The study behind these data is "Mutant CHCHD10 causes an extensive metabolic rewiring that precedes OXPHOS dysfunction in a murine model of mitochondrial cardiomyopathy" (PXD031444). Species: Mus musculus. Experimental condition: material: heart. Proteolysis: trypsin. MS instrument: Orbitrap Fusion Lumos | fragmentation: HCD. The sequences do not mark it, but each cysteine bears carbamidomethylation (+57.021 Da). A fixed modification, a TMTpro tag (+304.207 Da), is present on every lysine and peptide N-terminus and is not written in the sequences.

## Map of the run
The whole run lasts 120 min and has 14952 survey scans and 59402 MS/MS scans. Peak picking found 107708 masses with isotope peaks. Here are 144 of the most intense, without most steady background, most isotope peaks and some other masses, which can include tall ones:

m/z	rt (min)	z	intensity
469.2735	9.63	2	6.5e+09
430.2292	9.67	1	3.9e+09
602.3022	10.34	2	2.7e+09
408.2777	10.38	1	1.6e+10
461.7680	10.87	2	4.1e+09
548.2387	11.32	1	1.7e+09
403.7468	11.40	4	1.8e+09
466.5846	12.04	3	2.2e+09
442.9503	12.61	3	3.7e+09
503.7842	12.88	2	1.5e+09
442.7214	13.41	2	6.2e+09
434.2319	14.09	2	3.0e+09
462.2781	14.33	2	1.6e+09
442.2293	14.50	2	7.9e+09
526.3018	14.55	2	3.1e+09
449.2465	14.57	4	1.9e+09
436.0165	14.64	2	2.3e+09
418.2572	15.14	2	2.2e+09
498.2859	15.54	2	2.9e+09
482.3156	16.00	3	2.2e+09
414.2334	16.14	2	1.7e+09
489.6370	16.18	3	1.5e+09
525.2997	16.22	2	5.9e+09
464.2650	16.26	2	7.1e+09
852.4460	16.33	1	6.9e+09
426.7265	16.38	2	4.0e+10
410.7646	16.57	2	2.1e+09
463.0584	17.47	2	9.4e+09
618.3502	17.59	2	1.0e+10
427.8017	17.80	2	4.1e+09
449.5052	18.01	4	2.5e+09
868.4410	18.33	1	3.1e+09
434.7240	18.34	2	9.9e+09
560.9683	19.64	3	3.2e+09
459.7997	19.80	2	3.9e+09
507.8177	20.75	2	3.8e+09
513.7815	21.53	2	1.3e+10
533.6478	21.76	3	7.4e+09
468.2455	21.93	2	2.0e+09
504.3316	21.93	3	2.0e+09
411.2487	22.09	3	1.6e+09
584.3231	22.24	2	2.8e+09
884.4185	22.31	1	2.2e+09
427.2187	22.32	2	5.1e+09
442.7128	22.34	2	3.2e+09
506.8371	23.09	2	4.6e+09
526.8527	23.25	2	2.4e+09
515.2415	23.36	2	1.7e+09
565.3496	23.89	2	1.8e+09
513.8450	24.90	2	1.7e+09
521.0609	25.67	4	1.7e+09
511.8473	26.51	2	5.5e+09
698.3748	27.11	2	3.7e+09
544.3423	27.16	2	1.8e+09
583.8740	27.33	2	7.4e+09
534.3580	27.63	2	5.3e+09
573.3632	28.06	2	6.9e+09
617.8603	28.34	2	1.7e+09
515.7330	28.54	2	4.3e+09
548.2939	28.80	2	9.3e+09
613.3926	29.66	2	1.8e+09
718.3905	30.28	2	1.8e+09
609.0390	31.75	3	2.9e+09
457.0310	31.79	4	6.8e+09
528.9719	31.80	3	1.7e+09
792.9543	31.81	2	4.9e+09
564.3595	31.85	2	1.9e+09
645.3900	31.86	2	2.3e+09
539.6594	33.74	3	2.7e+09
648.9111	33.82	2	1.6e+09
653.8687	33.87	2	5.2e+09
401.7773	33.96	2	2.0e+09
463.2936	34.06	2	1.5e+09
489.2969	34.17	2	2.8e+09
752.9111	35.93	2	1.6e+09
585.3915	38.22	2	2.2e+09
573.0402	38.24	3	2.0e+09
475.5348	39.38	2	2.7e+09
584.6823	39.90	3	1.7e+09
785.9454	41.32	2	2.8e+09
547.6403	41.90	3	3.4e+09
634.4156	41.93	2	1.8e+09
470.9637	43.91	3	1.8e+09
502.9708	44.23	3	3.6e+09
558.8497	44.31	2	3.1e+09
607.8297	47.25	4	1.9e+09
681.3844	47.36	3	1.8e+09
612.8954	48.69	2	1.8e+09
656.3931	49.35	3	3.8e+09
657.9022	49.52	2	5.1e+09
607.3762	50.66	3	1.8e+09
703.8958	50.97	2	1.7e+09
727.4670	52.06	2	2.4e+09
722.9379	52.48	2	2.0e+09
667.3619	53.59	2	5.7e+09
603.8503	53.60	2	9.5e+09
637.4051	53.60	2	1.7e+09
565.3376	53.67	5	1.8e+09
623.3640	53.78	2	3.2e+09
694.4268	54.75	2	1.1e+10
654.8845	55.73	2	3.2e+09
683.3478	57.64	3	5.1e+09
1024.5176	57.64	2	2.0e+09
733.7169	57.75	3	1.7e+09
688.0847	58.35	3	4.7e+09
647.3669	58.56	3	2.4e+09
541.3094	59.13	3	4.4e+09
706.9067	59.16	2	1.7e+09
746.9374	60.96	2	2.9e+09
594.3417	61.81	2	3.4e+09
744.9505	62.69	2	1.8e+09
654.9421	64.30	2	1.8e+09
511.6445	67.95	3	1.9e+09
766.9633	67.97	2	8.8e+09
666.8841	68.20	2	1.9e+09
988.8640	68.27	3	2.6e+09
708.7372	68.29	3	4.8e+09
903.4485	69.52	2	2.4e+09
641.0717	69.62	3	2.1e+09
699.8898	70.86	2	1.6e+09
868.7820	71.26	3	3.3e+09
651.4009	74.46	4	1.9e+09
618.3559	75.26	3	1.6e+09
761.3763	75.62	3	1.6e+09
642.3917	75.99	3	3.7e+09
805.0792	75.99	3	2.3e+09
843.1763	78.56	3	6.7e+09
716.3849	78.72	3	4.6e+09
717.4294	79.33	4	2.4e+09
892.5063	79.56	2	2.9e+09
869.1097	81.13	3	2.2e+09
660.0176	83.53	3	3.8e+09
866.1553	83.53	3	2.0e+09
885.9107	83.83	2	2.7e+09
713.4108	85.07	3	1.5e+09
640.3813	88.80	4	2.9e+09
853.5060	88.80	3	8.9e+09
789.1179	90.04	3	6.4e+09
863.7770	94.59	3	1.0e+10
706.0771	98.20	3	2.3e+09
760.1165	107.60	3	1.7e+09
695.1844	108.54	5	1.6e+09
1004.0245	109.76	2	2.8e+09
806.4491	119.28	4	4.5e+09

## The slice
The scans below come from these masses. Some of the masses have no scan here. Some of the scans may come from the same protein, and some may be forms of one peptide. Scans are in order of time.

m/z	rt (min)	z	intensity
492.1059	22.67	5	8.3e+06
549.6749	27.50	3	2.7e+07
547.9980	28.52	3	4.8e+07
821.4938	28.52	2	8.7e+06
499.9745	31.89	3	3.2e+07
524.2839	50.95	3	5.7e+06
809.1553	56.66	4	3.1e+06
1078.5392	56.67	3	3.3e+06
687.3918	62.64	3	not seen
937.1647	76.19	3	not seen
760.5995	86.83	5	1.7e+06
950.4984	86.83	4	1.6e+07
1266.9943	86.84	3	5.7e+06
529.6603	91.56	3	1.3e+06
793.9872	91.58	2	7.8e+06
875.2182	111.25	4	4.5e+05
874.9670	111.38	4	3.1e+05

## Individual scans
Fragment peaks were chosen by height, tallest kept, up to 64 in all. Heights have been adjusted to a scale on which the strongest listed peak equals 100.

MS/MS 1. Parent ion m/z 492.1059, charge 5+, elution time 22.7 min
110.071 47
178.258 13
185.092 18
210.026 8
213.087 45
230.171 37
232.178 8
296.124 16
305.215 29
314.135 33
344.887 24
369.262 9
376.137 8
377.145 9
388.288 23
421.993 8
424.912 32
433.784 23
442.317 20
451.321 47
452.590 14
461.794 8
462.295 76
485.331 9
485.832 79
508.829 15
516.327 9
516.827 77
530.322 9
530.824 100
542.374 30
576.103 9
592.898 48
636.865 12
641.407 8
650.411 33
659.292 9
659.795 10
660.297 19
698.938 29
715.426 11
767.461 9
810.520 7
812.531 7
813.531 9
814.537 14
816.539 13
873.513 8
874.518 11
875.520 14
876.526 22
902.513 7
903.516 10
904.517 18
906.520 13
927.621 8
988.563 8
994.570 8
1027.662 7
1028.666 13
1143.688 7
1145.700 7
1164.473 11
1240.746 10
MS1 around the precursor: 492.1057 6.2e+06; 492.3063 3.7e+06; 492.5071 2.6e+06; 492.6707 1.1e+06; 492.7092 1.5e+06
ID: KEGHPDTLSKK
Estimated confidence: 0.99
From: Protein S100-A9 (S100a9, P31725)
Marked peaks:
- 530.82: b4 2+
- 485.83: y3 2+
- 462.30: b3 2+
- 592.90: y5 2+
- 110.07: H immonium
- 451.32: y1
- 213.09: int PD
- 314.14: int PDT
- 650.41: y6 2+
- 424.91: b6 3+
- 542.37: y4 2+
- 698.94: y7 2+
- 305.22: cleaved tag
- 433.78: b2 2+
- 442.32: y2 2+
- 185.09: int PD-CO
- 296.12: int PDT-H2O
- 636.87: b6 2+
- 369.26: b1 2+
- 767.46: y8 2+
- 641.41: y6-H2O 2+

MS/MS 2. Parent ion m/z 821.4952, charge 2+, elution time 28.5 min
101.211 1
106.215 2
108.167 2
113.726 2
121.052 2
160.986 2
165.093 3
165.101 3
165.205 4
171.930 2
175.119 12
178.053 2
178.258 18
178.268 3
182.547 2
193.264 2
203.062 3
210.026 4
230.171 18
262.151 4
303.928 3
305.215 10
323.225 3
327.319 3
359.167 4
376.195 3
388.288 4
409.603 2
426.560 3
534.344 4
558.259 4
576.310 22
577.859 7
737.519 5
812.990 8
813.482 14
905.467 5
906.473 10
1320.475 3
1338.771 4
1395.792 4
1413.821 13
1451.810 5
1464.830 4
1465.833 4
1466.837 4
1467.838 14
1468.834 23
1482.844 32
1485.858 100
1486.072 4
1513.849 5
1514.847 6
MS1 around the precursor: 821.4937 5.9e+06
ID: KSLESINSR
Estimated confidence: 0.99
From: Large ribosomal subunit protein eL30 (Rpl30, P62889)
Marked peaks:
- 576.31: y5
- 175.12: y1
- 305.22: cleaved tag
- 812.99: precursor-NH3 2+
- 905.47: y8
- 737.52: b1
- 262.15: y2
- 359.17: y3-NH3
- 376.20: y3

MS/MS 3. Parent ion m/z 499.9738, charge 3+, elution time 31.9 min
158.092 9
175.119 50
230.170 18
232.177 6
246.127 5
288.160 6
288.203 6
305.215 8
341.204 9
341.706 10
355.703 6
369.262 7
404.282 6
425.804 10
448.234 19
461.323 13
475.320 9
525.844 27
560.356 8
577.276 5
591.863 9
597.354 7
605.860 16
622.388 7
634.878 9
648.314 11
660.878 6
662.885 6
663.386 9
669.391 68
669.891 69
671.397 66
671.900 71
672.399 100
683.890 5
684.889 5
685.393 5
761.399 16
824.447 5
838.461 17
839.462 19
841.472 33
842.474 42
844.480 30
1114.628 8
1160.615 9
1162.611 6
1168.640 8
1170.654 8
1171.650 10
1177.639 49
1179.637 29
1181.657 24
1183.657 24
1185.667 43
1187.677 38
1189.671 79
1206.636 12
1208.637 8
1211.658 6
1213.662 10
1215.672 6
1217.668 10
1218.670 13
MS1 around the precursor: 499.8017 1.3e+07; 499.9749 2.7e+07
ID: KLAECIR
Estimated confidence: 0.99
From: Sorting and assembly machinery component 50 homolog (Samm50, Q8BGH2)
Marked peaks:
- 175.12: y1
- 525.84: b4 2+
- 448.23: y3
- 761.40: y6
- 605.86: b5 2+
- 461.32: b3 2+
- 648.31: y5
- 425.80: b2 2+
- 158.09: y1-NH3
- 305.22: cleaved tag
- 369.26: b1 2+
- 288.20: y2
- 577.28: y4

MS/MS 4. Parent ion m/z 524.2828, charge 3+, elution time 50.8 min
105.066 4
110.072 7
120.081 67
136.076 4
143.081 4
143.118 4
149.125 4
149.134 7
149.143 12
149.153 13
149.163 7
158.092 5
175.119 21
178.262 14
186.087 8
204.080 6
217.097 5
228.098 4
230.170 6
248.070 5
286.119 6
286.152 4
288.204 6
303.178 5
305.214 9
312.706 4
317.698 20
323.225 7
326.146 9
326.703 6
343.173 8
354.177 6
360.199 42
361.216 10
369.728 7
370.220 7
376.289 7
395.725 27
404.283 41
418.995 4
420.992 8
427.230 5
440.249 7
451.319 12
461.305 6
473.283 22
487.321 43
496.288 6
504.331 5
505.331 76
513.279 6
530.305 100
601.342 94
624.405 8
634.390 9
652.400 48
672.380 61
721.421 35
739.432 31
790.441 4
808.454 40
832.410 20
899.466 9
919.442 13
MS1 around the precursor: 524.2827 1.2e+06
ID: VTFSCAAGLGQR
Estimated confidence: 0.99
From: Dynactin subunit 1 (Dctn1, O08788)
Marked peaks:
- 530.31: y5
- 601.34: y6
- 505.33: b2
- 120.08: F immonium
- 672.38: y7
- 652.40: b3
- 487.32: b2-H2O
- 360.20: y3
- 404.28: b1
- 721.42: b4-H2O
- 739.43: b4
- 473.28: y4
- 175.12: y1
- 832.41: y8
- 919.44: y9
- 634.39: b3-H2O
- 899.47: b5
- 305.21: cleaved tag
- 186.09: int GQ
- 624.41: a3
- 343.17: y3-NH3
- 376.29: a1
- 513.28: y5-NH3
- 158.09: y1-NH3
- 248.07: int SC
- 303.18: y2
- 286.15: y2-NH3
- 143.08: int AA

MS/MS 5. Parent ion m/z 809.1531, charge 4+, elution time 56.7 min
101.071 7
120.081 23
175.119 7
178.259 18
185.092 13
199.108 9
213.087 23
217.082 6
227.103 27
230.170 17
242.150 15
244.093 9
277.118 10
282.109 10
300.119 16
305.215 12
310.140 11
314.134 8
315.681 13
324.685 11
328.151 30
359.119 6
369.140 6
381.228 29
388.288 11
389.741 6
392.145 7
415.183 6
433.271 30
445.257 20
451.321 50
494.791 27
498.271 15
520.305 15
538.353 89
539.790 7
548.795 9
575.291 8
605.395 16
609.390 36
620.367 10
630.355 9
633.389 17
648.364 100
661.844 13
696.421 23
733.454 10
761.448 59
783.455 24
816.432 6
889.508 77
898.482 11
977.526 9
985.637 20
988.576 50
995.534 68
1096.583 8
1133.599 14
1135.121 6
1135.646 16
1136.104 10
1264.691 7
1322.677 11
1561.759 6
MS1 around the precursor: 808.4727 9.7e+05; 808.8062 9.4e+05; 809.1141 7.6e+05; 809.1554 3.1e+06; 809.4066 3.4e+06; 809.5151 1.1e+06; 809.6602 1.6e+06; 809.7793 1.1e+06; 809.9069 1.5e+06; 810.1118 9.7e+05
ID: QSQIQVFEDGADTTSPETPDSSASK
Estimated confidence: 0.99
From: Dynactin subunit 1 (Dctn1, O08788)
Marked peaks:
- 648.36: b3
- 538.35: y2
- 889.51: b5
- 995.53: y7
- 761.45: b4
- 451.32: y1
- 988.58: b6
- 609.39: y3
- 433.27: b1
- 328.15: int PET
- 227.10: int PE
- 783.46: y5
- 120.08: F immonium
- 213.09: int PD
- 696.42: y4
- 1135.65: b7
- 300.12: int PDS
- 498.27: y7 2+
- 520.31: b2
- 242.15: int QI
- 661.84: y10 2+
- 185.09: int SP
- 305.22: cleaved tag
- 898.48: y6
- 1322.68: y10
- 310.14: int PET-H2O
- 282.11: int PDS-H2O
- 277.12: int FE
- 620.37: a3
- 733.45: a4
- 548.80: y8 2+
- 977.53: y7-H2O
- 630.36: b3-H2O
- 244.09: int DGA
- 199.11: int TP
- 1096.58: y8
- 314.13: int SPE
- 1264.69: b8
- 101.07: Q immonium
- 392.15: int FED
- 539.79: y8-H2O 2+
- 359.12: int DGAD
- 217.08: int DT
- 415.18: int TSPE

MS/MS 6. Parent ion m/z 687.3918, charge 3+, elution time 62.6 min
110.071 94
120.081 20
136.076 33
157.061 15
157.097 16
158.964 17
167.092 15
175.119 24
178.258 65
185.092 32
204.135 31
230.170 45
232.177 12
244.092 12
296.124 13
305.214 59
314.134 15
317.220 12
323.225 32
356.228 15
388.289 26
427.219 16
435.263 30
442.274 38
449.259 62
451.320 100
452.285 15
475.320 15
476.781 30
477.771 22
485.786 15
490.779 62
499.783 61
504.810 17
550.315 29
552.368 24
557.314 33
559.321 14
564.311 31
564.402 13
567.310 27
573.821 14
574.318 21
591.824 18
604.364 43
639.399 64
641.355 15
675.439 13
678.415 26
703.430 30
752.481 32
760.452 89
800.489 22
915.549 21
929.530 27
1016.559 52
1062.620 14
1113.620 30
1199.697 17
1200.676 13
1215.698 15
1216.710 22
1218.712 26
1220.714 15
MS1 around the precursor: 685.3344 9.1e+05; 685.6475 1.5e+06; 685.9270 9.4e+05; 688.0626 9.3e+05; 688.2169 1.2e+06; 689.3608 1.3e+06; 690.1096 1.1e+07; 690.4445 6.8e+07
ID: GIEVGHTFYLSTK
Estimated confidence: 0.99
From: Probable proline--tRNA ligase, mitochondrial (Pars2, Q8CFI5)
Marked peaks:
- 451.32: y1
- 110.07: H immonium
- 760.45: b5
- 639.40: y3
- 490.78: b7-H2O 2+
- 449.26: b6 2+
- 499.78: b7 2+
- 305.21: cleaved tag
- 604.36: b3
- 136.08: Y immonium
- 752.48: y4
- 564.31: b8-H2O 2+
- 703.43: b4
- 552.37: y2
- 915.55: y5
- 120.08: F immonium
- 157.10: int VG
- 475.32: b2
- 1062.62: y6
- 573.82: y7-NH3 2+
- 675.44: a4

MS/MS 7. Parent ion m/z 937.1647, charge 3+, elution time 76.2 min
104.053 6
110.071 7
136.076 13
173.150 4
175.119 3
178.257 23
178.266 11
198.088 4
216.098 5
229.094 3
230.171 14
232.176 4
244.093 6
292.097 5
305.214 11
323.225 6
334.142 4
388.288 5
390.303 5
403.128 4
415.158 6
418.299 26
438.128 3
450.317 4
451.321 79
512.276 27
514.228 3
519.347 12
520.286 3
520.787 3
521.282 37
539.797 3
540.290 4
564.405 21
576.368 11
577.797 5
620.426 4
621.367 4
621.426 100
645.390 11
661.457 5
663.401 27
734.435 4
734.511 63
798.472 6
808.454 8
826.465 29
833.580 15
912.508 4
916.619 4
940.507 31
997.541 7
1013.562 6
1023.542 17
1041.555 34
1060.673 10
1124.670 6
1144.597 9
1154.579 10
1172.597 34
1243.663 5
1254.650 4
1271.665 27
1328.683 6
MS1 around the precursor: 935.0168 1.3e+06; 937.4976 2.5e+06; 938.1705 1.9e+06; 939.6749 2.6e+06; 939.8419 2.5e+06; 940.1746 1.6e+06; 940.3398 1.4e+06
ID: LTGSYNTMVGNNEGSM[+15.9949]VLGLK
Estimated confidence: 0.99
From: Sorting and assembly machinery component 50 homolog (Samm50, Q8BGH2)
Marked peaks:
- 621.43: y3
- 451.32: y1
- 734.51: y4
- 1041.56: b7
- 1172.60: b8
- 940.51: b6
- 826.47: b5
- 663.40: b4
- 1271.67: b9
- 418.30: b1
- 564.41: y2
- 1023.54: b7-H2O
- 833.58: y5
- 136.08: Y immonium
- 519.35: b2
- 576.37: b3
- 645.39: b4-H2O
- 305.21: cleaved tag
- 1060.67: y8-CH4SO
- 1154.58: b8-H2O
- 1144.60: a8
- 808.45: b5-H2O
- 1013.56: a7
- 104.05: M immonium
- 1328.68: b10
- 1124.67: y8
- 798.47: a5
- 415.16: int GNNE
- 244.09: int NE
- 292.10: int GSM[+15.9949]
- 390.30: a1
- 216.10: int NT
- 1243.66: a9
- 912.51: a6
- 916.62: y6-CH4SO
- 198.09: int NT-H2O
- 334.14: int SM[+15.9949]V
- 229.09: int NN

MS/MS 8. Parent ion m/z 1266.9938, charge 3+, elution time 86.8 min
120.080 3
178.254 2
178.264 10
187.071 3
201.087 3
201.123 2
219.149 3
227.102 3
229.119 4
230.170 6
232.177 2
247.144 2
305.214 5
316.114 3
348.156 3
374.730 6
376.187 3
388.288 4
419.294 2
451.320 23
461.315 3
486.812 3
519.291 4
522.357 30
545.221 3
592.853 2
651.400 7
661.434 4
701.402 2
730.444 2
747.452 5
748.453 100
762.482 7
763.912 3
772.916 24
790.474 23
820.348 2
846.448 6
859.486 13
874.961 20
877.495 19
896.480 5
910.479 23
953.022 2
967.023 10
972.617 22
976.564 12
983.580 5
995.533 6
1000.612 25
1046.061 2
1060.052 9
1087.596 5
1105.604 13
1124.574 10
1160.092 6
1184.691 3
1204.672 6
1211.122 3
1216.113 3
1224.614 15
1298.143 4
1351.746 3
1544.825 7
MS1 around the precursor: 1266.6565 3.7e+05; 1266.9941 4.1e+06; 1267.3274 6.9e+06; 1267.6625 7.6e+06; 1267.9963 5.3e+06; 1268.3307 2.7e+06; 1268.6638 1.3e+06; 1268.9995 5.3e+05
ID: RSLEPLPSSGTDFGALGEEAEFVEVEPEAK
Estimated confidence: 0.99
From: Sorting and assembly machinery component 50 homolog (Samm50, Q8BGH2)
Marked peaks:
- 748.45: y4
- 522.36: y2
- 1000.61: b6
- 772.92: b12 2+
- 790.47: b4
- 451.32: y1
- 910.48: b15 2+
- 972.62: a6
- 874.96: b14 2+
- 877.50: y5
- 1224.61: b21 2+
- 1105.60: y7
- 859.49: y5-H2O
- 976.56: y6
- 1124.57: b19 2+
- 967.02: b16 2+
- 1060.05: b18 2+
- 762.48: a4
- 1544.83: b12
- 651.40: y3
- 995.53: b17 2+
- 1160.09: b20 2+
- 374.73: y4 2+
- 1204.67: y8
- 846.45: b13 2+
- 305.21: cleaved tag
- 983.58: b6-NH3
- 1087.60: y7-H2O
- 229.12: int VE
- 1298.14: b22 2+
- 661.43: b3
- 187.07: int GE
- 219.15: int FV-CO
- 376.19: int EFV
- 1351.75: y9
- 227.10: int EP
- 461.32: b1
- 201.09: int EA
- 545.22: int PSSGTD
- 120.08: F immonium
- 1216.11: b21-NH3 2+
- 1184.69: b8
- 763.91: b12-H2O 2+
- 316.11: int GEE
- 348.16: int AEF
- 247.14: int FV
- 592.85: b8 2+
- 730.44: y4-H2O
- 201.12: int SL

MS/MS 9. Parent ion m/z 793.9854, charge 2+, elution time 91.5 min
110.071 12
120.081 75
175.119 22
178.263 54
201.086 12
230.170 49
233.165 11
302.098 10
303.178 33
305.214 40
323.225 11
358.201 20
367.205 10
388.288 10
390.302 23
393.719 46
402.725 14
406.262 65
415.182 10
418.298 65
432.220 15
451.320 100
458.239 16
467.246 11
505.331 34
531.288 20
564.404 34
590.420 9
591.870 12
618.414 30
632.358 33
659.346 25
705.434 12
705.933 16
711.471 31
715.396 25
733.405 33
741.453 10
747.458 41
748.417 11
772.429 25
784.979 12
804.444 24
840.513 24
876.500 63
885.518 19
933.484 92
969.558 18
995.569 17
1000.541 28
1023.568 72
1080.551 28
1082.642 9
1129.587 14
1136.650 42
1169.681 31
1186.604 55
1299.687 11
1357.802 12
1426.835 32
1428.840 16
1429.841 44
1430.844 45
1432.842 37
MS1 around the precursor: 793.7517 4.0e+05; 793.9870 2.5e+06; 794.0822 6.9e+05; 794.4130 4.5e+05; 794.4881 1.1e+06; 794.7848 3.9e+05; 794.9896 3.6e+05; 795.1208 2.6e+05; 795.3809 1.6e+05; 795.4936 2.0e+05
ID: LSLEEFIK
Estimated confidence: 0.99
From: Hippocalcin-like protein 1 (Hpcal1, P62748)
Marked peaks:
- 451.32: y1
- 120.08: F immonium
- 1023.57: b6
- 418.30: b1
- 876.50: b5
- 1136.65: b7
- 747.46: b4
- 305.21: cleaved tag
- 564.40: y2
- 505.33: b2
- 711.47: y3
- 1169.68: y7
- 618.41: b3
- 840.51: y4
- 390.30: a1
- 969.56: y5
- 995.57: a6
- 784.98: precursor-H2O 2+
- 590.42: a3
- 1082.64: y6
Probably co-isolated: TPETAEFLGEDLLQVEQR/3 at m/z 793.75, with y1 175.12, y2 303.18, y3 432.22, y4 531.29, b3 632.36, y5 659.35, b4 733.41, y6 772.43, b5 804.44, y7 885.52, b6 933.48, y8 1000.54, b7 1080.55, y9 1129.59, y10 1186.60, y11 1299.69

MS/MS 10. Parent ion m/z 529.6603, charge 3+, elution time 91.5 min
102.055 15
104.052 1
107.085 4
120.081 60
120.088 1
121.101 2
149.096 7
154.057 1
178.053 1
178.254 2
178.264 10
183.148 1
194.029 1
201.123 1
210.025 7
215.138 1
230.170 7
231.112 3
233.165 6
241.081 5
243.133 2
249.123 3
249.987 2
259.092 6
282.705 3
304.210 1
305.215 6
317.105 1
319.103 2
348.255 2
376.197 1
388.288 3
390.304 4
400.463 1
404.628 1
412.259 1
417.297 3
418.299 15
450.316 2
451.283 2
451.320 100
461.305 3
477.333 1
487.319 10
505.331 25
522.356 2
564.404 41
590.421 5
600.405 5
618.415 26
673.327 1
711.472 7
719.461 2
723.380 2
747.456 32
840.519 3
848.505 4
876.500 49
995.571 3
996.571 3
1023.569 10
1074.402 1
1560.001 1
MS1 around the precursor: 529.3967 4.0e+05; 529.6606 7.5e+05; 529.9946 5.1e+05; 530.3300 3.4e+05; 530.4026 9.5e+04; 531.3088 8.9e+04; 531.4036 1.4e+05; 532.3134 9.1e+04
Same neutral mass as scan 9, at another charge and at about the same time. Recurring here: that scan's b3, b4, b5, b6, y1, y2, y3 and y4.
ID: LSLEEFIK
Estimated confidence: 0.99
From: Hippocalcin-like protein 1 (Hpcal1, P62748)
Marked peaks:
- 451.32: y1
- 120.08: F immonium
- 876.50: b5
- 564.40: y2
- 747.46: b4
- 618.42: b3
- 505.33: b2
- 102.06: E immonium
- 418.30: b1
- 487.32: b2-H2O
- 1023.57: b6
- 711.47: y3
- 305.22: cleaved tag
- 259.09: int EE
- 600.41: b3-H2O
- 590.42: a3
- 241.08: int EE-H2O
- 848.51: a5
- 390.30: a1
- 840.52: y4
- 996.57: a6 isotope
- 282.71: y2 2+
- 995.57: a6
- 719.46: a4
- 243.13: int LE
- 477.33: a2
- 215.14: int LE-CO
- 201.12: int SL

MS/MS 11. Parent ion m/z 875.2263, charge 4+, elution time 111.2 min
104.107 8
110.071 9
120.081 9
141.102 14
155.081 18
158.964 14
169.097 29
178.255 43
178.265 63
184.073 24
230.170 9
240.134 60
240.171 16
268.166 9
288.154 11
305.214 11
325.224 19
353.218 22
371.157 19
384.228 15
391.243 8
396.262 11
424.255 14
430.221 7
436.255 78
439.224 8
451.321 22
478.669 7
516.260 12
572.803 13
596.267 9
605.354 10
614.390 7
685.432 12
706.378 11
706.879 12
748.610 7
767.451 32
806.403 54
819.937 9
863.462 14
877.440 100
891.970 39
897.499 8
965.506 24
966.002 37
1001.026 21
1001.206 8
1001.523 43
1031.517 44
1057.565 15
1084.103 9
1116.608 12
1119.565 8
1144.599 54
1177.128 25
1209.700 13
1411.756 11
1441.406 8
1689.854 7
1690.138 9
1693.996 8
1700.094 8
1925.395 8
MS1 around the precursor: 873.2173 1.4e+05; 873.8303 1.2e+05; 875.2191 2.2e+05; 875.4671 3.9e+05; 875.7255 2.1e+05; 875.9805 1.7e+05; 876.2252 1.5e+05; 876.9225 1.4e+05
ID: MPGTDAPGIPAALAFGSQVSDTLLDCRK with an M+1 precursor
Estimated confidence: 0.90
From: Dynactin subunit 1 (Dctn1, O08788)
Marked peaks:
- 877.44: b6
- 436.26: b1
- 240.13: int PAA
- 1144.60: b9
- 806.40: b5
- 1031.52: b8
- 1001.52: y15 2+ isotope
- 891.97: y13 2+
- 966.00: y14 2+ isotope
- 767.45: y3
- 169.10: int AP
- 1177.13: y19 2+
- 965.51: y14 2+
- 353.22: int IPAA
- 451.32: y1
- 1001.03: y15 2+
- 371.16: int PGTD
- 155.08: int PG
- 1057.57: y16 2+
- 384.23: y3 2+
- 863.46: y12 2+
- 141.10: int AP-CO
- 424.26: int PAALA
- 1209.70: y7
- 706.88: y9 2+ isotope
- 1116.61: a9
- 706.38: y9 2+
- 305.21: cleaved tag
- 1411.76: y9
- 605.35: y7 2+
- 819.94: y11 2+
- 268.17: int PGI
- 120.08: F immonium

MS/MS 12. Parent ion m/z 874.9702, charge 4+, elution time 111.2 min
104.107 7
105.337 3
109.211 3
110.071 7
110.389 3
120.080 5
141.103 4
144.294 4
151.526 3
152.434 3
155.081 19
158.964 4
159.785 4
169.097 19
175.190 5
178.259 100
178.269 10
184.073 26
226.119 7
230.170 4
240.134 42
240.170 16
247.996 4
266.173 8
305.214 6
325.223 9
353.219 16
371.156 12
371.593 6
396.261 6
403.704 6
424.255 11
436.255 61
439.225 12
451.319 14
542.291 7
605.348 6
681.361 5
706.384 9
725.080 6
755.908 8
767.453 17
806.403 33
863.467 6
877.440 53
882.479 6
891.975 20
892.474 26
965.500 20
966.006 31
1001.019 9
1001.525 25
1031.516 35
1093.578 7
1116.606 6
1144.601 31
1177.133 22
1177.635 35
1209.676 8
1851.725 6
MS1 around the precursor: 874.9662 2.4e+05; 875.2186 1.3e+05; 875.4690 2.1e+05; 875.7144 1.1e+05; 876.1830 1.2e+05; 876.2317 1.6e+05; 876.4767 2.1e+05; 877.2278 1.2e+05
ID: MPGTDAPGIPAALAFGSQVSDTLLDCRK
Estimated confidence: 0.99
From: Dynactin subunit 1 (Dctn1, O08788)
Marked peaks:
- 436.26: b1
- 877.44: b6
- 240.13: int PAA
- 1177.64: y19 2+ isotope
- 1031.52: b8
- 806.40: b5
- 1144.60: b9
- 966.01: y14 2+ isotope
- 892.47: y13 2+ isotope
- 1177.13: y19 2+
- 965.50: y14 2+
- 891.98: y13 2+
- 169.10: int AP
- 155.08: int PG
- 767.45: y3
- 353.22: int IPAA
- 451.32: y1
- 371.16: int PGTD
- 424.26: int PAALA
- 706.38: y9 2+
- 1001.02: y15 2+
- 755.91: y10 2+
- 1209.68: y7
- 226.12: int APG
- 863.47: y12 2+
- 605.35: y7 2+
- 305.21: cleaved tag
- 1116.61: a9
- 882.48: y4
- 120.08: F immonium
- 141.10: int AP-CO

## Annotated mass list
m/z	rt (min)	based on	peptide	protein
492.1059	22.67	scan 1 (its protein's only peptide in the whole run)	KEGHPDTLSKK	S100a9 (rests on one peptide)
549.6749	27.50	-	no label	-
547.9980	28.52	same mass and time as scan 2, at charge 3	KSLESINSR	Rpl30
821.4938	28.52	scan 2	KSLESINSR	Rpl30
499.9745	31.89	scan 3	KLAECIR	Samm50
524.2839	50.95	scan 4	VTFSCAAGLGQR	Dctn1
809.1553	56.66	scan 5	QSQIQVFEDGADTTSPETPDSSASK	Dctn1
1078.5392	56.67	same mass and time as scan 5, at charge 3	QSQIQVFEDGADTTSPETPDSSASK	Dctn1
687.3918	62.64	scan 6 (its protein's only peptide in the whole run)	GIEVGHTFYLSTK	Pars2 (rests on one peptide)
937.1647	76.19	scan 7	LTGSYNTMVGNNEGSM[+15.9949]VLGLK	Samm50
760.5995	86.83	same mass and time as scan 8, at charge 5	RSLEPLPSSGTDFGALGEEAEFVEVEPEAK	Samm50
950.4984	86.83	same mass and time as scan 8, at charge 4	RSLEPLPSSGTDFGALGEEAEFVEVEPEAK	Samm50
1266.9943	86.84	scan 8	RSLEPLPSSGTDFGALGEEAEFVEVEPEAK	Samm50
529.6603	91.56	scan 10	LSLEEFIK	Hpcal1
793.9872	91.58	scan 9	LSLEEFIK	Hpcal1
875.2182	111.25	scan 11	MPGTDAPGIPAALAFGSQVSDTLLDCRK with an M+1 precursor	Dctn1
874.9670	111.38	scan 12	MPGTDAPGIPAALAFGSQVSDTLLDCRK	Dctn1

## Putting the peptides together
- Scans 3, 7 and 8: 3 peptides of Sorting and assembly machinery component 50 homolog (Samm50, Q8BGH2). These scans cover residues 7-36, 128-148 and 417-423 of its 469 residues.
- Scans 4, 5, 11 and 12: 3 peptides of Dynactin subunit 1 (Dctn1, O08788). These scans cover residues 91-115, 805-832 and 1251-1262 of its 1281 residues.